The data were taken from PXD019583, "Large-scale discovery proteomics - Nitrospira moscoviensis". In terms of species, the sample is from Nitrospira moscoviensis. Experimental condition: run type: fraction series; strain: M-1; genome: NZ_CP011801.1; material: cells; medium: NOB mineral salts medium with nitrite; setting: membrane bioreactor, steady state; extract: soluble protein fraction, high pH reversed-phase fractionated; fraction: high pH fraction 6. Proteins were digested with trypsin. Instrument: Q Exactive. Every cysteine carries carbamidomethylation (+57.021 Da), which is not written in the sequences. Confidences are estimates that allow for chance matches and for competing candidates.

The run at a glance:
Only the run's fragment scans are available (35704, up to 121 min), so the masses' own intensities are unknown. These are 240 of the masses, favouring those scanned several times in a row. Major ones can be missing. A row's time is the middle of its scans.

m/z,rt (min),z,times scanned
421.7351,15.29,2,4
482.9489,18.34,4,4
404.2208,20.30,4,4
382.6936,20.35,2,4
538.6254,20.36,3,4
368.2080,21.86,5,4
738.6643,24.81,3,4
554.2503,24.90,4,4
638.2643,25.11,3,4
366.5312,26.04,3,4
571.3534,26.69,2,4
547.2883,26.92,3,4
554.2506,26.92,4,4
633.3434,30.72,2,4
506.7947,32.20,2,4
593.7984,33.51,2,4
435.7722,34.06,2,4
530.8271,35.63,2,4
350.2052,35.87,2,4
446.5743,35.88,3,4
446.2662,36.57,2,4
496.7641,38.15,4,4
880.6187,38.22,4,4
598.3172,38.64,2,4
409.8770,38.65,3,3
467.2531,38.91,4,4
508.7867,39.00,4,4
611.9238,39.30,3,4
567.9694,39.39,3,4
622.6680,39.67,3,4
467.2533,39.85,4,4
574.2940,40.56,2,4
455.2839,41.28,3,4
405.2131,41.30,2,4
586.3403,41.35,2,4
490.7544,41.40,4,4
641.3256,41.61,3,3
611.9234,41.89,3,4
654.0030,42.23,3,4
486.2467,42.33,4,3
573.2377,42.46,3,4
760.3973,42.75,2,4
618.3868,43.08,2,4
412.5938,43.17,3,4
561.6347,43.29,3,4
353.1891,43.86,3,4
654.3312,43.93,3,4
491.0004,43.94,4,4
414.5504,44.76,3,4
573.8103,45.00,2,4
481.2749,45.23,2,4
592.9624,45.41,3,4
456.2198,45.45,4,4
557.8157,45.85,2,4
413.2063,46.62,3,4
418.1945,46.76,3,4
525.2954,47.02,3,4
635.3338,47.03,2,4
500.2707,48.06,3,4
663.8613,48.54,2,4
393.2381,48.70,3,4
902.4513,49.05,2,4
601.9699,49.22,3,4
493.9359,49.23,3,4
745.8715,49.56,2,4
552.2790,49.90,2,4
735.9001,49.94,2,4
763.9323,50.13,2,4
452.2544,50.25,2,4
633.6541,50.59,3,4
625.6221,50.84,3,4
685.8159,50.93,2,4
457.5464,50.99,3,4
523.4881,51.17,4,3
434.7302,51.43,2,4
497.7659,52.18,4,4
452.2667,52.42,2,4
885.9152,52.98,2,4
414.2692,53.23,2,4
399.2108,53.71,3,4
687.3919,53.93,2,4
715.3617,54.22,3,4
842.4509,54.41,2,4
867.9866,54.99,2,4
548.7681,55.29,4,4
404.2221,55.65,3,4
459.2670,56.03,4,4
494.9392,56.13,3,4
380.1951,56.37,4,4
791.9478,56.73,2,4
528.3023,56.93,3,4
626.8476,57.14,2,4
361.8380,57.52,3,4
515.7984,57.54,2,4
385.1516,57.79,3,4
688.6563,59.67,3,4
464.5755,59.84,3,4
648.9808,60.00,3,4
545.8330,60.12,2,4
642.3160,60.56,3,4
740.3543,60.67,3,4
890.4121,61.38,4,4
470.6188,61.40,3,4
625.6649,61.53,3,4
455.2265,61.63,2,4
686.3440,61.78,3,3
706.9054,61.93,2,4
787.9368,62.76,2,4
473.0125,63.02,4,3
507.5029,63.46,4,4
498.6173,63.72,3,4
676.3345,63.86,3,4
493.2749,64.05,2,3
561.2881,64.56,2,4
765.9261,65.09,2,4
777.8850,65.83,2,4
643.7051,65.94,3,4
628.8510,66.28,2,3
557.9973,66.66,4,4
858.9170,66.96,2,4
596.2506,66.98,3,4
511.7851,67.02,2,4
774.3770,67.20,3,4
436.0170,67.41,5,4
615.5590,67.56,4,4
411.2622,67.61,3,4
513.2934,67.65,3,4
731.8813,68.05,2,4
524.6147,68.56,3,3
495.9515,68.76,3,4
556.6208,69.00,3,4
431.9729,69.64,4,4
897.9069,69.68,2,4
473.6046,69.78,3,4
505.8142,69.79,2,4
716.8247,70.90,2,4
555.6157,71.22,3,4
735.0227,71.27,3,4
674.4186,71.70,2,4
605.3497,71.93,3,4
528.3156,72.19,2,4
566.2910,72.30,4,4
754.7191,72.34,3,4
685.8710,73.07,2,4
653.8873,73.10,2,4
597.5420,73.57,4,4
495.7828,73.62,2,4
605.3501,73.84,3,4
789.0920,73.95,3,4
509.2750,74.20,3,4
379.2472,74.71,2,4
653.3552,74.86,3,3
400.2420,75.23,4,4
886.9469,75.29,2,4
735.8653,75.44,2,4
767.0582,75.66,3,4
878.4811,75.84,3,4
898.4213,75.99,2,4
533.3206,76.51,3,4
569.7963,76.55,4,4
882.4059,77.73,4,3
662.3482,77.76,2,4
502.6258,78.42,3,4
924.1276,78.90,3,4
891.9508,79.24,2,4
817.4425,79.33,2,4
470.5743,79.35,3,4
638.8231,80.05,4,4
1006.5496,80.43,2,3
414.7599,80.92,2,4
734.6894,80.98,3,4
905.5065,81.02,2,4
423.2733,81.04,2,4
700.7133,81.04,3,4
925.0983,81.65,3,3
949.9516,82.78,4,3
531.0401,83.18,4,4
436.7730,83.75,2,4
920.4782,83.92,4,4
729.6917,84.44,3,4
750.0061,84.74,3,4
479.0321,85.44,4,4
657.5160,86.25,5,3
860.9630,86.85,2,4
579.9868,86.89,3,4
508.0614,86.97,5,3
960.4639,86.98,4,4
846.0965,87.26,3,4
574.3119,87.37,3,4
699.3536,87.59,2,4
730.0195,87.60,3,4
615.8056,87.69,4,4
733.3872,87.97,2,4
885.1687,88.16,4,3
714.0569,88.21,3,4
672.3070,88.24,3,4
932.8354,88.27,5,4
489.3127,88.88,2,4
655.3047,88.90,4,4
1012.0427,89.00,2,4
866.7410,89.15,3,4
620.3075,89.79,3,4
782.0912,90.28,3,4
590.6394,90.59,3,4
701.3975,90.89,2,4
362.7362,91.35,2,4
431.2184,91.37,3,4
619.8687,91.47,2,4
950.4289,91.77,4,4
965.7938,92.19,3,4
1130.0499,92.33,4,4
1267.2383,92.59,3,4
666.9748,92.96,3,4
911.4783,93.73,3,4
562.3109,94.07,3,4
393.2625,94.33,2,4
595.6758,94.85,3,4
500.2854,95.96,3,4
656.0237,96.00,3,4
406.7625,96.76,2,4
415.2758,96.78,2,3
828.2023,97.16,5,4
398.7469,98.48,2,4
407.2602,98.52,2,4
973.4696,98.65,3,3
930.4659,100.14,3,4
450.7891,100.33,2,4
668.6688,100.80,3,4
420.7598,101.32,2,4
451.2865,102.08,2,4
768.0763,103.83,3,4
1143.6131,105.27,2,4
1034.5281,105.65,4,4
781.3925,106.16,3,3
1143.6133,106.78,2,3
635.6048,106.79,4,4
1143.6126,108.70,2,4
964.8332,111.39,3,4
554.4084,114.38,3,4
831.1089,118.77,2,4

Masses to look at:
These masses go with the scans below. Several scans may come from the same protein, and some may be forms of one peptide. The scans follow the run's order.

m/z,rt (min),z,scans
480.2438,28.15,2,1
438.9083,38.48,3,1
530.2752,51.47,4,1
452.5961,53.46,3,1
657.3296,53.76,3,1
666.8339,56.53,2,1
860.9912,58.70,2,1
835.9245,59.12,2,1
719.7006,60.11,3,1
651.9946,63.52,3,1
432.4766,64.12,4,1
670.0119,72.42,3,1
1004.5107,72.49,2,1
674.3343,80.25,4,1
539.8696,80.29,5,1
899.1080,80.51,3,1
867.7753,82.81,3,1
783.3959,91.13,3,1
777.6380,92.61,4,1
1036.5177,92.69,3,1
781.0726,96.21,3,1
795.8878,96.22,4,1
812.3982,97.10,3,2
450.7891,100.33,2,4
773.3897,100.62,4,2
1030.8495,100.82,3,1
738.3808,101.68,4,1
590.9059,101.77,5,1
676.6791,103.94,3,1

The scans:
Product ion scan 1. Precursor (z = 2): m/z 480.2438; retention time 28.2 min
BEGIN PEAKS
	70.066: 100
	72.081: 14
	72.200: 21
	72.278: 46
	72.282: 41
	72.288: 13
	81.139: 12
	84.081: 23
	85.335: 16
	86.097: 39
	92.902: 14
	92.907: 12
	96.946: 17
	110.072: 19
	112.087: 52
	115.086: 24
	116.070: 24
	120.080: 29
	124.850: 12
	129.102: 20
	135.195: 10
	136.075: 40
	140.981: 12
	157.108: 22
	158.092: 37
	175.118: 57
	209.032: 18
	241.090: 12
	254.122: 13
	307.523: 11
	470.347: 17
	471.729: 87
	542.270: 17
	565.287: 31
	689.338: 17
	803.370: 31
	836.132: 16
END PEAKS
Labelled peaks: 112.087 is Imm-R-NH3; 120.080 is Imm-F; 136.075 is Imm-Y; 157.108 is y1-H2O; 158.092 is y1-NH3; 175.118 is y1; 254.122 is b2-NH3; 471.729 is precursor-NH3^2; 542.270 is y4; 565.287 is b4; 689.338 is y5
Putative peptide: RNFFYGR, 99%
Source protein: Lipopolysaccharide core biosynthesis glycosyltransferase WaaE (waaE, A0A0K2GH34)

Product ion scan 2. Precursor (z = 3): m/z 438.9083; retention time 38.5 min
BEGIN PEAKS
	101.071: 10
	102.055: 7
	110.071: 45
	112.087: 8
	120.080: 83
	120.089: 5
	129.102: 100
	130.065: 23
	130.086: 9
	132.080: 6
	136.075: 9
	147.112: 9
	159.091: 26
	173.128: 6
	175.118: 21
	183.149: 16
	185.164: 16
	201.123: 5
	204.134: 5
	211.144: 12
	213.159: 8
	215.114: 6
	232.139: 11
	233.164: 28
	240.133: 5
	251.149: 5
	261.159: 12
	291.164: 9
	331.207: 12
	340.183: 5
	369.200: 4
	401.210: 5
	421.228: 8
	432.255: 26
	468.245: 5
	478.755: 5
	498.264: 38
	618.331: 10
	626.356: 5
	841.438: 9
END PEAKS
Labelled peaks: 101.071 is Imm-Q; 102.055 is Imm-E; 112.087 is Imm-R-NH3; 159.091 is Imm-W; 175.118 is y1; 215.114 is y2-NH3; 232.139 is y2; 331.207 is y3; 432.255 is y4; 618.331 is y5
Putative peptide: TKPLEQWTVGR, 99%
Source protein: Putative Small-conductance mechanosensitive ion channel (NITMOv2_3885, A0A0K2GI23)

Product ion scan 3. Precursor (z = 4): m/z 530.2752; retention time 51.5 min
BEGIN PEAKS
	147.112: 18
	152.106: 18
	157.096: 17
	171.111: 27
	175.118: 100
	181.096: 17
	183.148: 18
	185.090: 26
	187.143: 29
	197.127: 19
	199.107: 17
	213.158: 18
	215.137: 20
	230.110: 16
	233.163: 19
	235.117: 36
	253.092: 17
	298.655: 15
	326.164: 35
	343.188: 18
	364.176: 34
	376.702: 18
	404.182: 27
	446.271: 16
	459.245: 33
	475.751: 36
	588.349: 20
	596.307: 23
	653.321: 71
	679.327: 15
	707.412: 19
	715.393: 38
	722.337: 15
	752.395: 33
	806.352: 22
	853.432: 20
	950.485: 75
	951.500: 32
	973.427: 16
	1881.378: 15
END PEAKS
Labelled peaks: 157.096 is internal-VG; 171.111 is internal-PT-CO; 175.118 is y1; 181.096 is internal-PT-H2O; 187.143 is a2; 197.127 is b2-H2O; 199.107 is internal-PT; 215.137 is b2; 230.110 is internal-TQ; 253.092 is internal-DH; 298.655 is y4^2; 376.702 is y6^2; 459.245 is y3; 475.751 is y8^2; 596.307 is y4; 653.321 is y5; 752.395 is y6; 853.432 is y7; 950.485 is y8
Putative peptide: LTQPLDHYSIPTVGHHFR, 90%
Source protein: Lipopolysaccharide core biosynthesis glycosyltransferase WaaE (waaE, A0A0K2GH34)

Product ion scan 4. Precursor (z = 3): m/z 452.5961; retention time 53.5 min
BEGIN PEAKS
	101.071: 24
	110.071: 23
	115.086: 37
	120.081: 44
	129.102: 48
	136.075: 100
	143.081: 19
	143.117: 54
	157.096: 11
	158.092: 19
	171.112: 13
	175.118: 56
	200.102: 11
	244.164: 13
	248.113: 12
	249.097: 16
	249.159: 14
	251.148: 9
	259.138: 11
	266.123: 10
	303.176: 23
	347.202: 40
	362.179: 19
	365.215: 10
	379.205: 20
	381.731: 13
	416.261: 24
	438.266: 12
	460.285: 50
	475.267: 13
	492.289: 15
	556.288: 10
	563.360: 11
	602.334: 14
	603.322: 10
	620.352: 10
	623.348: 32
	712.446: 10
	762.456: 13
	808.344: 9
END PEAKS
Labelled peaks: 101.071 is a1; 110.071 is Imm-H; 136.075 is Imm-Y; 158.092 is y1-NH3; 175.118 is y1; 248.113 is b2-H2O; 249.097 is b2-NH3; 251.148 is internal-HL; 259.138 is y2-NH3; 266.123 is b2; 303.176 is y5-H2O^2; 347.202 is y3; 362.179 is b3-NH3; 379.205 is b3; 460.285 is y4; 475.267 is b4-NH3; 492.289 is b4; 602.334 is b5-H2O; 603.322 is b5-NH3; 620.352 is b5; 623.348 is y5
Putative peptide: QHLIQLYIATR, 99%
Source protein: Uncharacterized protein (NITMOv2_3773, A0A0K2GH35)

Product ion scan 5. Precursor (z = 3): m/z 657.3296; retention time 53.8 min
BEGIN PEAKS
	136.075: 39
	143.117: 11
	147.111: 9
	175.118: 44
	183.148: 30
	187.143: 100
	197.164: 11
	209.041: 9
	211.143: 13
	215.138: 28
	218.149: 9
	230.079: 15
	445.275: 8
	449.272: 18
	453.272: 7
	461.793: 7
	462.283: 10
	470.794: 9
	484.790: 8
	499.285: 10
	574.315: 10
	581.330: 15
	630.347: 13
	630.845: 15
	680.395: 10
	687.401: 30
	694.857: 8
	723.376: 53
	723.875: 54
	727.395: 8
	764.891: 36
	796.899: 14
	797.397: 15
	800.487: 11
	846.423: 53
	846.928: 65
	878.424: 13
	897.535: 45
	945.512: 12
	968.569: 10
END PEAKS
Labelled peaks: 136.075 is Imm-Y; 175.118 is y1; 187.143 is a2; 215.138 is b2; 630.347 is y11^2; 630.845 is y11^2 isotope; 723.376 is y13^2; 723.875 is y13^2 isotope; 764.891 is y14-CH4SO^2; 796.899 is y14^2; 797.397 is y14^2 isotope; 846.423 is y15-CH4SO^2; 846.928 is y15-CH4SO^2 isotope; 878.424 is y15^2; 945.512 is y8
Putative peptide: TLYM[+15.9949]GEASRPFLVQADR, 90%
Source protein: Putative Small-conductance mechanosensitive ion channel (NITMOv2_3885, A0A0K2GI23)

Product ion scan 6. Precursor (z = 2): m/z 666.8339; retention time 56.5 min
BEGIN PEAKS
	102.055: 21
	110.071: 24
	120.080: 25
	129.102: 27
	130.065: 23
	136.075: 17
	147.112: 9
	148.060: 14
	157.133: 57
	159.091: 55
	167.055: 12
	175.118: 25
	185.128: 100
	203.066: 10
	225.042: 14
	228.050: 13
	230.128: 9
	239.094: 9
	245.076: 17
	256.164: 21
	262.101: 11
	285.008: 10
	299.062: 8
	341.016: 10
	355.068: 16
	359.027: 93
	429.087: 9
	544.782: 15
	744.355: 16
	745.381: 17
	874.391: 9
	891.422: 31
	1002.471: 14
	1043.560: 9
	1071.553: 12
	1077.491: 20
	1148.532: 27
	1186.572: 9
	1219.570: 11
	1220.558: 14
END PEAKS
Labelled peaks: 102.055 is Imm-E; 120.080 is Imm-F; 148.060 is y1; 157.133 is a2; 159.091 is Imm-W; 185.128 is b2; 245.076 is y2-NH3; 256.164 is b3; 262.101 is y2; 744.355 is y7; 874.391 is y8-NH3; 891.422 is y8; 1043.560 is a10; 1071.553 is b10; 1077.491 is y9; 1148.532 is y10; 1219.570 is y11
Putative peptide: LAAWFRPSAANE, 99%
Source protein: Uncharacterized protein (NITMOv2_2062, A0A0K2GCA3)

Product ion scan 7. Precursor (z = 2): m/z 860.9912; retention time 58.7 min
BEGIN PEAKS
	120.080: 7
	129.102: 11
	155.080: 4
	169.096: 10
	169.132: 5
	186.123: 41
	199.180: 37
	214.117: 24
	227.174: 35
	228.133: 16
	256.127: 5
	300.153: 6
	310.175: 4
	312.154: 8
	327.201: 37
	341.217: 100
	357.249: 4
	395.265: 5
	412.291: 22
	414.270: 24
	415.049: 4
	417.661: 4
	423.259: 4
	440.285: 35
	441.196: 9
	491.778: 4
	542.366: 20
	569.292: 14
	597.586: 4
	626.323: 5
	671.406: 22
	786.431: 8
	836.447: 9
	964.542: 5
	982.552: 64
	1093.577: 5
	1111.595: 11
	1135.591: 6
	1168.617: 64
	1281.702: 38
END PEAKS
Labelled peaks: 129.102 is y1-H2O; 155.080 is internal-GP; 186.123 is internal-KG; 199.180 is a2; 214.117 is internal-NV; 227.174 is b2; 228.133 is internal-IN; 300.153 is internal-LGE; 312.154 is internal-PVD; 327.201 is internal-INV; 341.217 is b3; 357.249 is y3; 412.291 is a4; 414.270 is y4; 423.259 is b4-NH3; 440.285 is b4; 441.196 is internal-EPVD; 491.778 is y9^2; 542.366 is y5; 569.292 is internal-PVDEK; 671.406 is y6; 786.431 is y7; 964.542 is y9-H2O; 982.552 is y9; 1093.577 is y10-H2O; 1111.595 is y10; 1168.617 is y11; 1281.702 is y12
Putative peptide: LINVLGEPVDEKGPIK, 99%
Source protein: ATP synthase subunit beta (atpD, A0A0K2G7Z8)

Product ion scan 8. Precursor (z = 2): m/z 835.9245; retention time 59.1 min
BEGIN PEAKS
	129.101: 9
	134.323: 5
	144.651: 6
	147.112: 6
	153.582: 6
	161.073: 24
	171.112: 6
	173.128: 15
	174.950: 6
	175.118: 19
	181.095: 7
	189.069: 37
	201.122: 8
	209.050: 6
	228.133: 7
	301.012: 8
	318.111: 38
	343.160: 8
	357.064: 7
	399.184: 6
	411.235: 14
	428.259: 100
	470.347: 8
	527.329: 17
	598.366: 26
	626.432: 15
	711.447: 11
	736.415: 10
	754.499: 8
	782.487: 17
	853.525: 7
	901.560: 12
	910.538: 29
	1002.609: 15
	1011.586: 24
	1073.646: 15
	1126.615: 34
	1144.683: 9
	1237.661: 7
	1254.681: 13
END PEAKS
Labelled peaks: 161.073 is a2; 171.112 is internal-AV; 175.118 is y1; 189.069 is b2; 228.133 is internal-VQ; 318.111 is b3; 343.160 is internal-VQD; 411.235 is y4-NH3; 428.259 is y4; 527.329 is y5; 598.366 is y6; 711.447 is y7; 782.487 is y8; 853.525 is y9; 910.538 is y10; 1011.586 is y11; 1126.615 is y12; 1237.661 is y13-NH3; 1254.681 is y13
Putative peptide: GMEVQDTGAAIAVPVGR, 99%
Source protein: ATP synthase subunit beta (atpD, A0A0K2G7Z8)
Probable second peptide in the scan: SLPTEAATFQPILKR (2+, m/z 836.47): 201.122 is b2; 626.432 is y5; 901.560 is y7; 1002.609 is y8; 1073.646 is y9; 1144.683 is y10

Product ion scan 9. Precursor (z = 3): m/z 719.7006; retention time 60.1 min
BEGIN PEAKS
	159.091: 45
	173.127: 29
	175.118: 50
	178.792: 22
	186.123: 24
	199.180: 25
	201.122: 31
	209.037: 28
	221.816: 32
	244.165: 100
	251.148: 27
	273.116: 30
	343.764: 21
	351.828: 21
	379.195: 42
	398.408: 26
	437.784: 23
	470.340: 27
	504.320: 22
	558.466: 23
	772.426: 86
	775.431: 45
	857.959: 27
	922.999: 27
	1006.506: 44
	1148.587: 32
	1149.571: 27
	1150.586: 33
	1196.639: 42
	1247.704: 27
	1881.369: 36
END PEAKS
Labelled peaks: -
Putative peptide: no confident match

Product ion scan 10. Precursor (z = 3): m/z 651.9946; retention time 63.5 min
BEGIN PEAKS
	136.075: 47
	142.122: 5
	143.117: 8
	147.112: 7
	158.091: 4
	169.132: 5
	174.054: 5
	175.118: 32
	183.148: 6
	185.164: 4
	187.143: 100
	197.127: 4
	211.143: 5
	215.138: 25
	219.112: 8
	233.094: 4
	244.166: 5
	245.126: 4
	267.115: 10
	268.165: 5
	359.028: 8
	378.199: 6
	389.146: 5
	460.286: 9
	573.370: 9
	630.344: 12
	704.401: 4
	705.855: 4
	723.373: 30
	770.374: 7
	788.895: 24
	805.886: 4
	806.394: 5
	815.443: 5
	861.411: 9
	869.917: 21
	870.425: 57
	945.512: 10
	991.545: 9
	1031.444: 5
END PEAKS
Compared with scan 5, the neutral mass is about 16.01 Da lighter. Shared peaks include that scan's b2, y1, y8, y11^2 and y13^2. Moved by the same mass, divided by the ion's charge: that scan's y14^2 to 788.895, y15^2 to 870.425.
Labelled peaks: 136.075 is Imm-Y; 158.091 is y1-NH3; 175.118 is y1; 187.143 is a2; 197.127 is b2-H2O; 215.138 is b2; 245.126 is y4^2; 378.199 is b3; 389.146 is internal-MGEA; 630.344 is y11^2; 723.373 is y13^2; 788.895 is y14^2; 861.411 is y15-H2O^2; 870.425 is y15^2; 945.512 is y8
Putative peptide: TLYMGEASRPFLVQADR, 90%
Source protein: Putative Small-conductance mechanosensitive ion channel (NITMOv2_3885, A0A0K2GI23)

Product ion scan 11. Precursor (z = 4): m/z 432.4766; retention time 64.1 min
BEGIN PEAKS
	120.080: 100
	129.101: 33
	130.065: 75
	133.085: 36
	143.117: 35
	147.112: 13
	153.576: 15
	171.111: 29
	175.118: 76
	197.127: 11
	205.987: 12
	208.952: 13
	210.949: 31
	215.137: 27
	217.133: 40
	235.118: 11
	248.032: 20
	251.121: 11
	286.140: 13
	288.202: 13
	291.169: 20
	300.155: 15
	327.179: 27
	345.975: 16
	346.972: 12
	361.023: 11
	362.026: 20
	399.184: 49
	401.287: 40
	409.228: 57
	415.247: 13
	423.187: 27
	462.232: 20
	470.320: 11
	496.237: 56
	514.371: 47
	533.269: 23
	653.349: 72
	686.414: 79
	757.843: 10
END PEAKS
Labelled peaks: 120.080 is Imm-F; 175.118 is y1; 300.155 is internal-EGI; 327.179 is y5^2; 409.228 is y3; 462.232 is b4; 533.269 is b5; 653.349 is y5
Putative peptide: KAFDAEGIEIPFPHR, 90%
Source protein: Putative Small-conductance mechanosensitive ion channel (NITMOv2_3885, A0A0K2GI23)

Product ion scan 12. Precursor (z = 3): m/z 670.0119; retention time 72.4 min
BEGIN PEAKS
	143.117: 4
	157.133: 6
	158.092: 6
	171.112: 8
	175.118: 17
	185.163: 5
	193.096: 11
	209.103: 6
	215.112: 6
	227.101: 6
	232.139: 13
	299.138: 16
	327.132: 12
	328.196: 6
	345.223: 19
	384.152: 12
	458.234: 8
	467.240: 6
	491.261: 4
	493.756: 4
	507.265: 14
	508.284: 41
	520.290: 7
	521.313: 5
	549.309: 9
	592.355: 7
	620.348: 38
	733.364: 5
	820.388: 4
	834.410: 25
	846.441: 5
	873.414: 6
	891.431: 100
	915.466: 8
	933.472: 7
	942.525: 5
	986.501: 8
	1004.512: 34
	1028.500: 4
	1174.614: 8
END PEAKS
Labelled peaks: 143.117 is a2; 158.092 is y1-NH3; 171.112 is b2; 175.118 is y1; 209.103 is internal-HA; 215.112 is y2-NH3; 227.101 is internal-PE; 232.139 is y2; 299.138 is internal-YY-CO; 327.132 is internal-YY; 328.196 is y3-NH3; 345.223 is y3; 384.152 is internal-GYY; 458.234 is b9-H2O^2; 467.240 is b9^2; 491.261 is y4-NH3; 493.756 is b10-H2O^2; 508.284 is y4; 521.313 is a5; 549.309 is b5; 592.355 is a6; 620.348 is b6; 834.410 is y6; 846.441 is b8; 891.431 is y7; 915.466 is b9-H2O; 933.472 is b9; 986.501 is b10-H2O; 1004.512 is b10; 1174.614 is b12
Putative peptide: LGLQHAPESALGYYYLGR, 99%
Source protein: Uncharacterized protein (NITMOv2_3773, A0A0K2GH35)

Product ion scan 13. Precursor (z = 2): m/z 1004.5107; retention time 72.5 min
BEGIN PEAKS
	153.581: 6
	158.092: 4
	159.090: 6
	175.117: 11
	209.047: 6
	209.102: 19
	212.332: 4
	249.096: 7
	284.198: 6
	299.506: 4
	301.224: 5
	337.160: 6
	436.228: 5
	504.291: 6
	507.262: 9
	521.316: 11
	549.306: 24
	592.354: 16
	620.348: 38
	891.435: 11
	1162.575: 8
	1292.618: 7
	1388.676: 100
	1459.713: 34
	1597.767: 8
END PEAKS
The same neutral mass as scan 12, in a different charge state and at about the same time. Recurring here: that scan's b5, b6, y1 and y7.
Labelled peaks: 158.092 is y1-NH3; 175.117 is y1; 209.102 is internal-HA; 284.198 is b3; 337.160 is internal-QHA; 436.228 is internal-GLQH; 521.316 is a5; 549.306 is b5; 592.354 is a6; 620.348 is b6; 891.435 is y7; 1162.575 is y10; 1388.676 is y12; 1459.713 is y13
Putative peptide: LGLQHAPESALGYYYLGR, 90%
Source protein: Uncharacterized protein (NITMOv2_3773, A0A0K2GH35)

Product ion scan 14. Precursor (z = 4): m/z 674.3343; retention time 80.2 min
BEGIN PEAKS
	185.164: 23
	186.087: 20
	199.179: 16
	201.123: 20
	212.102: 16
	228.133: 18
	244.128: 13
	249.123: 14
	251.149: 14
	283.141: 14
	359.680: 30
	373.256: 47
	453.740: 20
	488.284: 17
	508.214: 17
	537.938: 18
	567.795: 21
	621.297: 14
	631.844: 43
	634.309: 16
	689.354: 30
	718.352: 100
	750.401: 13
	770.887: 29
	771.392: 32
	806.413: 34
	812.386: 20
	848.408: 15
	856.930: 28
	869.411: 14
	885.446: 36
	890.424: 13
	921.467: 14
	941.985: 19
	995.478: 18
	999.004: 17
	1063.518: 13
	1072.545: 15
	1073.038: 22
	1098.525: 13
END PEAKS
Labelled peaks: 186.087 is b2; 228.133 is internal-NL; 244.128 is internal-DK; 251.149 is internal-LH; 373.256 is y3; 453.740 is y7^2; 488.284 is y4; 537.938 is y13^3; 567.795 is y9^2; 631.844 is y10^2; 689.354 is y11^2; 770.887 is y12^2; 771.392 is y12^2 isotope; 806.413 is y13^2; 848.408 is y14-NH3^2; 856.930 is y14^2; 885.446 is y15^2; 941.985 is y16^2; 999.004 is y17^2; 1063.518 is y18-H2O^2; 1072.545 is y18^2; 1073.038 is y18^2 isotope
Putative peptide: NADLHFNLGTAYDKLDRFDDVVR, 99%
Source protein: Uncharacterized protein (NITMOv2_3773, A0A0K2GH35)

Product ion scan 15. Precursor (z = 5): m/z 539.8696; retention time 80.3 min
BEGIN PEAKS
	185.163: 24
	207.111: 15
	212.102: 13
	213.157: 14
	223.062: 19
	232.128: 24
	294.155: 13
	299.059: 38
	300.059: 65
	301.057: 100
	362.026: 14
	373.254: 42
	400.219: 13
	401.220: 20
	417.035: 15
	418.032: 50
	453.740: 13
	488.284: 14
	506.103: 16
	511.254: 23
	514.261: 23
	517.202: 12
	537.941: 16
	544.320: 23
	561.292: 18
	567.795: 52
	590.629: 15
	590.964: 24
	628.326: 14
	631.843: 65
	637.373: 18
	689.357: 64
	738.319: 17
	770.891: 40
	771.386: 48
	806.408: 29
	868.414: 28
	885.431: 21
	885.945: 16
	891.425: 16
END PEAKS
Labelled peaks: 373.254 is y3; 453.740 is y7^2; 488.284 is y4; 511.254 is y8^2; 514.261 is y12^3; 537.941 is y13^3; 567.795 is y9^2; 590.629 is y15^3; 590.964 is y15^3 isotope; 628.326 is y16^3; 631.843 is y10^2; 689.357 is y11^2; 770.891 is y12^2; 806.408 is y13^2
Putative peptide: NADLHFNLGTAYDKLDRFDDVVR via the M+1 peak, 95%
Source protein: Uncharacterized protein (NITMOv2_3773, A0A0K2GH35)

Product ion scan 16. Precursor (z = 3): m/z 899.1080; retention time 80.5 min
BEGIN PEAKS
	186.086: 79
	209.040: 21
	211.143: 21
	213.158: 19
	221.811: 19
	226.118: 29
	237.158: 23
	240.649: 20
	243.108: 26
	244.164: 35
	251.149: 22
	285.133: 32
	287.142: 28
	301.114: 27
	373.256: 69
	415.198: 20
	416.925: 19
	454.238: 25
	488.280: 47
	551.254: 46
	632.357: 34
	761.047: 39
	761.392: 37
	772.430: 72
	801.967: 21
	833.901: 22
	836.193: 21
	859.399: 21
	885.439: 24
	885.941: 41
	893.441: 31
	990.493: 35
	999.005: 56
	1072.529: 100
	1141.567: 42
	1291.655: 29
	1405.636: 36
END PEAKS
Labelled peaks: 186.086 is b2; 251.149 is internal-LH; 285.133 is internal-HF; 301.114 is b3; 373.256 is y3; 488.280 is y4; 551.254 is b5; 885.439 is y15^2; 885.941 is y15^2 isotope; 990.493 is y17-NH3^2; 999.005 is y17^2; 1072.529 is y18^2
Putative peptide: NADLHFNLGTAYDKLDRFDDVVR via the M+1 peak, 90%
Source protein: Uncharacterized protein (NITMOv2_3773, A0A0K2GH35)

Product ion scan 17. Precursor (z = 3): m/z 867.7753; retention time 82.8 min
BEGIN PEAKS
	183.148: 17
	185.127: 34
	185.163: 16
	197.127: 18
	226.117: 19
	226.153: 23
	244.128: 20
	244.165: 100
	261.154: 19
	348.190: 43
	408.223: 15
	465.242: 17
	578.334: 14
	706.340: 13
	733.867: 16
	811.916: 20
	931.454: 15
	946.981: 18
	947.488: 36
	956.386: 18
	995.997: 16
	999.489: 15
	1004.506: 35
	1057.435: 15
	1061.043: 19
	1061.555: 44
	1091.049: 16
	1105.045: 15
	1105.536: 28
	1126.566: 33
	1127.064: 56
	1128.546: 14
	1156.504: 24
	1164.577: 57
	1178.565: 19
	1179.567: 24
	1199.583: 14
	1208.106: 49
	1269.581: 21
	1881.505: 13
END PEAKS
Labelled peaks: 185.127 is b2; 226.153 is y2-H2O; 244.165 is y2; 348.190 is b3; 733.867 is y12^2; 946.981 is y16^2; 947.488 is y16^2 isotope; 995.997 is y17-NH3^2; 1004.506 is y17^2; 1061.043 is y18^2; 1105.045 is b19^2; 1126.566 is y19^2; 1127.064 is y19^2 isotope; 1178.565 is b20^2; 1199.583 is y20-NH3^2; 1208.106 is y20^2
Putative peptide: ALYMLDLAIEREPTRGESYFPK via the M+2 peak, 90%
Source protein: Uncharacterized protein (NITMOv2_3773, A0A0K2GH35)

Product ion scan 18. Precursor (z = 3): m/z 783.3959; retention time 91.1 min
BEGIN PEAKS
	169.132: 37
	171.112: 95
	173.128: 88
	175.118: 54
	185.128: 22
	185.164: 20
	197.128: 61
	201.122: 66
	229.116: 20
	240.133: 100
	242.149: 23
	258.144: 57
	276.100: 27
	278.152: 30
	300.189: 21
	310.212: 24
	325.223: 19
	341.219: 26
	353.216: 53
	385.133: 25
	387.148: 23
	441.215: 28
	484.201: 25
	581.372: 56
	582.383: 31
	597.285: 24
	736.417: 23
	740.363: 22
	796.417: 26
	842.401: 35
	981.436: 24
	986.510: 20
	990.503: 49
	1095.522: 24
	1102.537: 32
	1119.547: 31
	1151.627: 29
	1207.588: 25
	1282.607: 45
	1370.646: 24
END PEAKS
Labelled peaks: 171.112 is b2; 240.133 is b3-H2O; 258.144 is b3; 278.152 is y2; 300.189 is internal-VSL; 310.212 is internal-PVI; 353.216 is b4-H2O; 385.133 is internal-GDDP; 387.148 is internal-VGDD; 441.215 is y3; 740.363 is y6; 990.503 is y8; 1119.547 is y9; 1282.607 is y10
Putative peptide: AVSLVGDDPVIYEHLGEIYMK, 90%
Source protein: Uncharacterized protein (NITMOv2_3773, A0A0K2GH35)

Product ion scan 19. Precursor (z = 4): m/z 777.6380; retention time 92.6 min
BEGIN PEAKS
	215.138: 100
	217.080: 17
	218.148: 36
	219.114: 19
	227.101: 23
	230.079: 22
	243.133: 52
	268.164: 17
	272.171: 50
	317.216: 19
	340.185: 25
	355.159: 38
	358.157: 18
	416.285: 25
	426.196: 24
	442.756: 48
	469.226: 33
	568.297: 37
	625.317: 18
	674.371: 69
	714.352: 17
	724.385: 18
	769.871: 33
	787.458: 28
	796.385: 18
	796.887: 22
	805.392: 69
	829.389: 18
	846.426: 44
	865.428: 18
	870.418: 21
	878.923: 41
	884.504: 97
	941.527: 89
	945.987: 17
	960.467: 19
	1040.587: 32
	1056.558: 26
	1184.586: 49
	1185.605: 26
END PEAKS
Labelled peaks: 215.138 is a2; 218.148 is y2; 227.101 is internal-PE; 243.133 is b2; 268.164 is internal-GPI; 317.216 is y3; 340.185 is internal-LPE; 355.159 is internal-PEQ; 358.157 is internal-EEV; 416.285 is y4; 426.196 is internal-PEQA; 442.756 is y8^2; 469.226 is internal-PIEE; 568.297 is internal-PIEEV; 674.371 is y6; 769.871 is b13^2; 787.458 is y7; 796.385 is b14-H2O^2; 796.887 is b14-NH3^2; 805.392 is b14^2; 870.418 is b15-NH3^2; 878.923 is b15^2; 884.504 is y8; 941.527 is y9; 960.467 is b16^2; 1040.587 is y10; 1184.586 is b10
Putative peptide: EILDGKYDHLPEQAFYM[+15.9949]VGPIEEVVAK via the M+1 peak, 99%
Source protein: ATP synthase subunit beta (atpD, A0A0K2G7Z8)

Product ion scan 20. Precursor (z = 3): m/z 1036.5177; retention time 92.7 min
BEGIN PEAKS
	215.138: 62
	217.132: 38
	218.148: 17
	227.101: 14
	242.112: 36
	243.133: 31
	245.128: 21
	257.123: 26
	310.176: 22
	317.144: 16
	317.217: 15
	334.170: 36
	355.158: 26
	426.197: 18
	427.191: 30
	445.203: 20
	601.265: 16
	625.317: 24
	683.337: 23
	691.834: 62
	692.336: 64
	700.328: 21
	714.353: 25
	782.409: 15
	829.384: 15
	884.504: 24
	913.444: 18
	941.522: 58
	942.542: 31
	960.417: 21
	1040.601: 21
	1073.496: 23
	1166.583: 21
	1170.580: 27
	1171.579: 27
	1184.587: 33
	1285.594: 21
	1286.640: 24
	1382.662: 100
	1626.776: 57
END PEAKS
Labelled peaks: 215.138 is a2; 218.148 is y2; 243.133 is b2; 317.217 is y3; 355.158 is internal-PEQ; 426.197 is internal-PEQA; 884.504 is y8; 913.444 is y16^2; 941.522 is y9; 1040.601 is y10; 1166.583 is b10-H2O; 1184.587 is b10
Putative peptide: EILDGKYDHLPEQAFYM[+15.9949]VGPIEEVVAK via the M+1 peak, 90%
Source protein: ATP synthase subunit beta (atpD, A0A0K2G7Z8)

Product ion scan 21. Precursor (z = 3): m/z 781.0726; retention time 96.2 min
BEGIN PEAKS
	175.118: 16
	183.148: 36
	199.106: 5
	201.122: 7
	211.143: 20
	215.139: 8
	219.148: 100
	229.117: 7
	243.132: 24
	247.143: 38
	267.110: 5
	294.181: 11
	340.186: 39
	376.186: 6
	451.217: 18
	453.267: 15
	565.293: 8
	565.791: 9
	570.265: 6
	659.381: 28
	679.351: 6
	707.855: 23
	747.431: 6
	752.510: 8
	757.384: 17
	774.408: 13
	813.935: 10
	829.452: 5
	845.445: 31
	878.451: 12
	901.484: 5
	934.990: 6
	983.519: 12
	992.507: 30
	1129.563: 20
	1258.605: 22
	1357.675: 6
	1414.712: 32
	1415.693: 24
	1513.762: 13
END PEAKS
Labelled peaks: 175.118 is y1; 183.148 is internal-PI-CO; 201.122 is internal-VE-CO; 211.143 is internal-PI; 215.139 is internal-IE-CO; 219.148 is a2; 229.117 is internal-VE; 243.132 is internal-IE; 247.143 is b2; 267.110 is internal-EH; 340.186 is internal-EPI; 376.186 is b3; 453.267 is internal-PIEI; 565.293 is y10^2; 565.791 is y10^2 isotope; 659.381 is y6; 679.351 is y12^2; 707.855 is y13^2; 757.384 is y14^2; 774.408 is y7; 813.935 is y15^2; 845.445 is y8; 878.451 is y16^2; 934.990 is y17^2; 983.519 is y18^2; 992.507 is y9; 1129.563 is y10; 1258.605 is y11; 1357.675 is y12; 1414.712 is y13; 1513.762 is y14
Putative peptide: FVEPIEIVGVEHFADSAVNIR, 99%
Source protein: Putative Small-conductance mechanosensitive ion channel (NITMOv2_3885, A0A0K2GI23)

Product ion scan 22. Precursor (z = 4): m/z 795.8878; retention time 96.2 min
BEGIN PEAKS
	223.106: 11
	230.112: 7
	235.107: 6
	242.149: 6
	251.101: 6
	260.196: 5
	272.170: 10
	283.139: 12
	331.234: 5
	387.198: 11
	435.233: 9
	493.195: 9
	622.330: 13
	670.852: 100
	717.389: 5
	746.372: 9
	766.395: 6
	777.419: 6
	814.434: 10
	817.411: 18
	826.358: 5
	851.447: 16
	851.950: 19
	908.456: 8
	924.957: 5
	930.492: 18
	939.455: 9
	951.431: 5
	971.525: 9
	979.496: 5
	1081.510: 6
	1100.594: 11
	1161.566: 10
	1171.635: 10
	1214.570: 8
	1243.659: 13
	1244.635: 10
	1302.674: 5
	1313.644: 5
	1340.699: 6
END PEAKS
Labelled peaks: 235.107 is b2; 242.149 is internal-AGI; 387.198 is y3; 493.195 is b4; 746.372 is y7; 766.395 is y15^2; 817.411 is y8; 930.492 is y9; 1100.594 is y11; 1171.635 is y12; 1302.674 is y13
Putative peptide: YAEEVGEGTGQDAQVLTQMAGILASSGKPDR via the M+2 peak, 90%
Source protein: Uncharacterized protein (NITMOv2_3773, A0A0K2GH35)

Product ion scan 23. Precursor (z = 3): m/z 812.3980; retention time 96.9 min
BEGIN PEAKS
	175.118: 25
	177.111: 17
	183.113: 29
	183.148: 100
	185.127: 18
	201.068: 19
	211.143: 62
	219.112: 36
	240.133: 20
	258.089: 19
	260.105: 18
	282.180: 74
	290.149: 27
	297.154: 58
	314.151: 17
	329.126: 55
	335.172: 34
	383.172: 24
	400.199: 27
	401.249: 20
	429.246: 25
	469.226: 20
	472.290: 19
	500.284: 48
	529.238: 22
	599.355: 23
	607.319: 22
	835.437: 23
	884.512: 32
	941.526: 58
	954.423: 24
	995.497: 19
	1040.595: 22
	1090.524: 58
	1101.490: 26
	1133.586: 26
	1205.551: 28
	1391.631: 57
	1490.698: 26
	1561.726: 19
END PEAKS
Labelled peaks: 529.238 is b4; 884.512 is y8; 941.526 is y9; 954.423 is b8; 1040.595 is y10; 1101.490 is b9
Putative peptide: YDHLPEQAFYMVGPIEEVVAK, 90%
Source protein: ATP synthase subunit beta (atpD, A0A0K2G7Z8)

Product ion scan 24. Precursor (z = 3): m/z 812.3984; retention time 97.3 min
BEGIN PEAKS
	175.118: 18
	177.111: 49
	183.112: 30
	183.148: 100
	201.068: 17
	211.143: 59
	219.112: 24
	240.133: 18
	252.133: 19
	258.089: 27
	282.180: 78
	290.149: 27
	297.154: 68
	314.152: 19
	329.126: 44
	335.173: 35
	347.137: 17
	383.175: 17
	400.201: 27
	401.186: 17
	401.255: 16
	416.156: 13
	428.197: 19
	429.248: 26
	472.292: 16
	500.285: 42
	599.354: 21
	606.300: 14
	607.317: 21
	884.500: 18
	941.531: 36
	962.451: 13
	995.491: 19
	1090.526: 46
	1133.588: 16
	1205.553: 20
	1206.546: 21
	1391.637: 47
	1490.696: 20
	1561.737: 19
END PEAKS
Labelled peaks: 416.156 is b3; 884.500 is y8; 941.531 is y9
Putative peptide: YDHLPEQAFYMVGPIEEVVAK, 60%
Source protein: ATP synthase subunit beta (atpD, A0A0K2G7Z8), if the peptide is right

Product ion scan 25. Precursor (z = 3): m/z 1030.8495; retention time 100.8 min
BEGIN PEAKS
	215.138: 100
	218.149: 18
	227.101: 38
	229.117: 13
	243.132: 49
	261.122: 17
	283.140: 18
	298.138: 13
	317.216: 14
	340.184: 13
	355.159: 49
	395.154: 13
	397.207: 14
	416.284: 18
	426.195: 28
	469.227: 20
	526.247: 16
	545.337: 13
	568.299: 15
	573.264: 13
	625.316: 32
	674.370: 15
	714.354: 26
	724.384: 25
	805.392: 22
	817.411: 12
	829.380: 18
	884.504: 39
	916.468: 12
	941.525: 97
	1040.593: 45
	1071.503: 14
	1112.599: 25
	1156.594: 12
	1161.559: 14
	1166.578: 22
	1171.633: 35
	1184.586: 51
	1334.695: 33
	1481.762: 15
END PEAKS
Against scan 23, this peptide measures about 655.35 Da heavier. Shared peaks include that scan's y8, y9 and y10. Moved by the same mass: that scan's b4 to 1184.586 (b10 here).
Labelled peaks: 215.138 is a2; 218.149 is y2; 227.101 is internal-PE; 229.117 is internal-LD; 243.132 is b2; 317.216 is y3; 340.184 is internal-LPE; 355.159 is internal-PEQ; 397.207 is internal-GPIE; 416.284 is y4; 426.195 is internal-PEQA; 469.227 is internal-PIEE; 573.264 is internal-PEQAF; 674.370 is y6; 805.392 is b14^2; 884.504 is y8; 941.525 is y9; 1040.593 is y10; 1071.503 is b9; 1156.594 is a10; 1166.578 is b10-H2O; 1171.633 is y11; 1184.586 is b10; 1334.695 is y12; 1481.762 is y13
Putative peptide: EILDGKYDHLPEQAFYMVGPIEEVVAK, 99%
Source protein: ATP synthase subunit beta (atpD, A0A0K2G7Z8)

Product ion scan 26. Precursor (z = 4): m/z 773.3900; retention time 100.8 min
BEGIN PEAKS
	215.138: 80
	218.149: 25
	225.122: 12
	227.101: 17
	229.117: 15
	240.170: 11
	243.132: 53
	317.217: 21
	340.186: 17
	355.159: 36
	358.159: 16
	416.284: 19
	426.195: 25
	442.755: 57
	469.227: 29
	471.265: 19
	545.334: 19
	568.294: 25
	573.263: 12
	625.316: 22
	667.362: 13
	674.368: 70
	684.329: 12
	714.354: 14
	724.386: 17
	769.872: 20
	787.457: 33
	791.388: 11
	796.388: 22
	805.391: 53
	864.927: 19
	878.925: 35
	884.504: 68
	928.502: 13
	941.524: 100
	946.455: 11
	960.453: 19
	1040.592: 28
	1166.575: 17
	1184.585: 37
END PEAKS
The same neutral mass as scan 25, at another charge and at about the same time. Shared peaks include scan 25's b14^2, y2, y3, y4, y6, y8, y9 and y10.
Labelled peaks: 215.138 is a2; 218.149 is y2; 225.122 is b2-H2O; 227.101 is internal-PE; 229.117 is internal-LD; 243.132 is b2; 317.217 is y3; 340.186 is internal-LPE; 355.159 is internal-PEQ; 358.159 is internal-EEV; 416.284 is y4; 426.195 is internal-PEQA; 442.755 is y8^2; 469.227 is internal-PIEE; 471.265 is y9^2; 568.294 is internal-PIEEV; 573.263 is internal-PEQAF; 667.362 is internal-PIEEVV; 674.368 is y6; 769.872 is b13^2; 787.457 is y7; 796.388 is b14-H2O^2; 805.391 is b14^2; 878.925 is b15^2; 884.504 is y8; 941.524 is y9; 960.453 is b16^2; 1040.592 is y10; 1166.575 is b10-H2O; 1184.585 is b10
Putative peptide: EILDGKYDHLPEQAFYMVGPIEEVVAK, 99%
Source protein: ATP synthase subunit beta (atpD, A0A0K2G7Z8)

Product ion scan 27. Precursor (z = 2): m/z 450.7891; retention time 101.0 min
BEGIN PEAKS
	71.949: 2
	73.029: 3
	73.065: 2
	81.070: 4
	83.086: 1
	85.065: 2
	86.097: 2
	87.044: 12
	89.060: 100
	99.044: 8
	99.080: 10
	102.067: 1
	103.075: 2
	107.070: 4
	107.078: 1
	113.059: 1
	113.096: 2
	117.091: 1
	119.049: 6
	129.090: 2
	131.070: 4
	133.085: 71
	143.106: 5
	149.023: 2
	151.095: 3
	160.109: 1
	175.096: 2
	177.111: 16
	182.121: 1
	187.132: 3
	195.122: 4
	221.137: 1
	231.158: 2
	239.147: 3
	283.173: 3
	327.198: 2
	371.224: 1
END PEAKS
Labelled peaks: -
Putative peptide: no confident match

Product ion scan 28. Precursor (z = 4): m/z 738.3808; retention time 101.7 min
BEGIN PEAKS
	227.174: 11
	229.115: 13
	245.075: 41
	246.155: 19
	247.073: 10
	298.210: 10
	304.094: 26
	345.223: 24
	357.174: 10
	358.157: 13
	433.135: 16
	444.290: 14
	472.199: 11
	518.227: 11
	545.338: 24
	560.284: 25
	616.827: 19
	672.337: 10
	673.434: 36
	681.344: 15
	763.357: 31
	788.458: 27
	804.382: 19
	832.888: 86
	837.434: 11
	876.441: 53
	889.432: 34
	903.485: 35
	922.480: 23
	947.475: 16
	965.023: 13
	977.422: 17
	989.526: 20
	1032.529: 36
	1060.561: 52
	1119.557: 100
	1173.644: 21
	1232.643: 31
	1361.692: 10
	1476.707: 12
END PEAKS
Labelled peaks: 227.174 is internal-II; 229.115 is internal-DL; 245.075 is internal-DE; 246.155 is y2; 247.073 is internal-MD; 298.210 is internal-IIA; 304.094 is internal-GMD; 345.223 is y3; 357.174 is internal-DLQ; 358.157 is internal-DEL; 433.135 is internal-GMDE; 444.290 is y4; 472.199 is internal-DLQD; 545.338 is y5; 560.284 is y10^2; 616.827 is y11^2; 672.337 is y12-H2O^2; 673.434 is y6; 681.344 is y12^2; 763.357 is b6; 788.458 is y7; 804.382 is y14^2; 832.888 is y15^2; 876.441 is b7; 889.432 is y16^2; 903.485 is y8; 989.526 is b8; 1032.529 is y9; 1060.561 is b9; 1119.557 is y10; 1173.644 is b10; 1232.643 is y11; 1361.692 is y12; 1476.707 is y13
Putative peptide: YKDLQDIIAILGMDELSEDDKTVVAR, 99%
Source protein: ATP synthase subunit beta (atpD, A0A0K2G7Z8)

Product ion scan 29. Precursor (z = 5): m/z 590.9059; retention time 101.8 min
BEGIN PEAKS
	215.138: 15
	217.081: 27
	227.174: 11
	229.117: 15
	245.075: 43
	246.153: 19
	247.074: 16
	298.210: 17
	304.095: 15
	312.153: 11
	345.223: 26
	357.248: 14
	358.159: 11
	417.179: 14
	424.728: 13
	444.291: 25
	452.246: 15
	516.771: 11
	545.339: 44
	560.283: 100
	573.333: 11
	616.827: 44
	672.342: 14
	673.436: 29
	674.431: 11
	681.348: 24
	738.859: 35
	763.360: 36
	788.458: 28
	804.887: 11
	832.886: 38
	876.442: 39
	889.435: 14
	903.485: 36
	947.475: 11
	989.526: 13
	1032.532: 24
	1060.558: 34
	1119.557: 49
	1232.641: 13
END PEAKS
The same neutral mass as scan 28, in a different charge state and at about the same time. Shared peaks include that scan's y9, y10, y10^2, y11, y11^2, y12^2, y15^2 and y16^2.
Labelled peaks: 217.081 is internal-SE; 227.174 is internal-II; 229.117 is internal-DL; 245.075 is internal-DE; 246.153 is y2; 247.074 is internal-MD; 298.210 is internal-IIA; 304.095 is internal-GMD; 345.223 is y3; 358.159 is internal-DEL; 417.179 is internal-LGMD; 444.291 is y4; 452.246 is y8^2; 516.771 is y9^2; 545.339 is y5; 560.283 is y10^2; 616.827 is y11^2; 672.342 is y12-H2O^2; 673.436 is y6; 681.348 is y12^2; 738.859 is y13^2; 763.360 is b6; 788.458 is y7; 832.886 is y15^2; 876.442 is b7; 889.435 is y16^2; 903.485 is y8; 989.526 is b8; 1032.532 is y9; 1060.558 is b9; 1119.557 is y10; 1232.641 is y11
Putative peptide: YKDLQDIIAILGMDELSEDDKTVVAR, 99%
Source protein: ATP synthase subunit beta (atpD, A0A0K2G7Z8)

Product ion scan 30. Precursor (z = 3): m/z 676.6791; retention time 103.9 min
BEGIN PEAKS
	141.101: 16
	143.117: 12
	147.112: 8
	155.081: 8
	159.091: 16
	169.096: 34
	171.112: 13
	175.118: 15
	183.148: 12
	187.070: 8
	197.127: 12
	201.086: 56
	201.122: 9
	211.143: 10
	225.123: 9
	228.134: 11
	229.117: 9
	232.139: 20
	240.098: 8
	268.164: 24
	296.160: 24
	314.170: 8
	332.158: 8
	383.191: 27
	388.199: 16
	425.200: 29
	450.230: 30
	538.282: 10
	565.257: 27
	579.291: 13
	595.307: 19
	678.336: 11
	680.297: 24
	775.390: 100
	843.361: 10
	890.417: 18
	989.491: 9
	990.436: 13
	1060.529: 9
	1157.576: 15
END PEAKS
Labelled peaks: 141.101 is internal-PA-CO; 143.117 is internal-LG-CO; 169.096 is internal-PA; 171.112 is internal-LG; 175.118 is y1; 183.148 is internal-PL-CO; 197.127 is a2; 201.086 is internal-AE; 201.122 is internal-LD-CO; 211.143 is internal-PL; 225.123 is b2; 229.117 is internal-LD; 268.164 is a3; 296.160 is b3; 314.170 is internal-LAE; 332.158 is internal-YPA; 383.191 is internal-PAVD; 388.199 is y7^2; 425.200 is b4; 450.230 is y4; 538.282 is b5; 565.257 is y5; 579.291 is y11^2; 595.307 is b6; 678.336 is y6; 775.390 is y7; 890.417 is y8; 989.491 is y9; 1060.529 is y10; 1157.576 is y11
Putative peptide: [-17.0265]-QLAELGIYPAVDPLDSTSR, 99%
Source protein: ATP synthase subunit beta (atpD, A0A0K2G7Z8)

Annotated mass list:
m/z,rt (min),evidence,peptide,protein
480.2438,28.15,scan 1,RNFFYGR,waaE
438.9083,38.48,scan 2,TKPLEQWTVGR,Putative Small-conductance mechanosensitive ion channel (A0A0K2GI23)
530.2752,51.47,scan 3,LTQPLDHYSIPTVGHHFR,waaE
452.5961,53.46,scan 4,QHLIQLYIATR,Uncharacterized protein (A0A0K2GH35)
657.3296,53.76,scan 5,TLYM[+15.9949]GEASRPFLVQADR,Putative Small-conductance mechanosensitive ion channel (A0A0K2GI23)
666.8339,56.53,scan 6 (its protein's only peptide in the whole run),LAAWFRPSAANE,Uncharacterized protein (A0A0K2GCA3) (rests on one peptide)
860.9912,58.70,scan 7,LINVLGEPVDEKGPIK,atpD
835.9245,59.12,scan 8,GMEVQDTGAAIAVPVGR,atpD
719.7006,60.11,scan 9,unlabelled,-
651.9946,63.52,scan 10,TLYMGEASRPFLVQADR,Putative Small-conductance mechanosensitive ion channel (A0A0K2GI23)
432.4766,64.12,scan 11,KAFDAEGIEIPFPHR,Putative Small-conductance mechanosensitive ion channel (A0A0K2GI23)
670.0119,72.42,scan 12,LGLQHAPESALGYYYLGR,Uncharacterized protein (A0A0K2GH35)
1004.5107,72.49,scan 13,LGLQHAPESALGYYYLGR,Uncharacterized protein (A0A0K2GH35)
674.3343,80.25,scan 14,NADLHFNLGTAYDKLDRFDDVVR,Uncharacterized protein (A0A0K2GH35)
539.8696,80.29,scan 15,NADLHFNLGTAYDKLDRFDDVVR via the M+1 peak,Uncharacterized protein (A0A0K2GH35)
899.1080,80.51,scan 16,NADLHFNLGTAYDKLDRFDDVVR via the M+1 peak,Uncharacterized protein (A0A0K2GH35)
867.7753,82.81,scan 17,ALYMLDLAIEREPTRGESYFPK via the M+2 peak,Uncharacterized protein (A0A0K2GH35)
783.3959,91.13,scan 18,AVSLVGDDPVIYEHLGEIYMK,Uncharacterized protein (A0A0K2GH35)
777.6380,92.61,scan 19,EILDGKYDHLPEQAFYM[+15.9949]VGPIEEVVAK via the M+1 peak,atpD
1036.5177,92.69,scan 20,EILDGKYDHLPEQAFYM[+15.9949]VGPIEEVVAK via the M+1 peak,atpD
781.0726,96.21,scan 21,FVEPIEIVGVEHFADSAVNIR,Putative Small-conductance mechanosensitive ion channel (A0A0K2GI23)
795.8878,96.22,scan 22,YAEEVGEGTGQDAQVLTQMAGILASSGKPDR via the M+2 peak,Uncharacterized protein (A0A0K2GH35)
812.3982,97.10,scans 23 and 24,YDHLPEQAFYMVGPIEEVVAK,atpD
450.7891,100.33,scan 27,"probably an ethoxylated polymer, one of a series with steps of C2H4O",-
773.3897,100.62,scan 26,EILDGKYDHLPEQAFYMVGPIEEVVAK,atpD
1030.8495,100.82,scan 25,EILDGKYDHLPEQAFYMVGPIEEVVAK,atpD
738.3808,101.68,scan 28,YKDLQDIIAILGMDELSEDDKTVVAR,atpD
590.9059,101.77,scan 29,YKDLQDIIAILGMDELSEDDKTVVAR,atpD
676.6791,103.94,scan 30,[-17.0265]-QLAELGIYPAVDPLDSTSR,atpD

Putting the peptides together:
- Scans 1 and 3: 2 peptides of Lipopolysaccharide core biosynthesis glycosyltransferase WaaE (waaE, A0A0K2GH34). These scans cover residues 112-118 and 159-176 of its 253 residues.
- Scans 2, 5, 10, 11 and 21: 4 peptides of Putative Small-conductance mechanosensitive ion channel (NITMOv2_3885, A0A0K2GI23). These scans cover residues 227-247, 252-262 and 270-301 of its 308 residues.
- Scans 4, 12, 13, 14, 15, 16, 17, 18 and 22: 6 peptides of Uncharacterized protein (NITMOv2_3773, A0A0K2GH35). These scans cover residues 98-150, 169-186, 251-261, 416-438 and 512-532 of its 592 residues.
- Scans 7, 8, 19, 20, 23, 25, 26, 28, 29 and 30: 6 peptides of ATP synthase subunit beta (atpD, A0A0K2G7Z8). These scans cover residues 74-90, 96-111, 341-359, 384-409 and 446-472 of its 480 residues. Scan 24 may belong here too.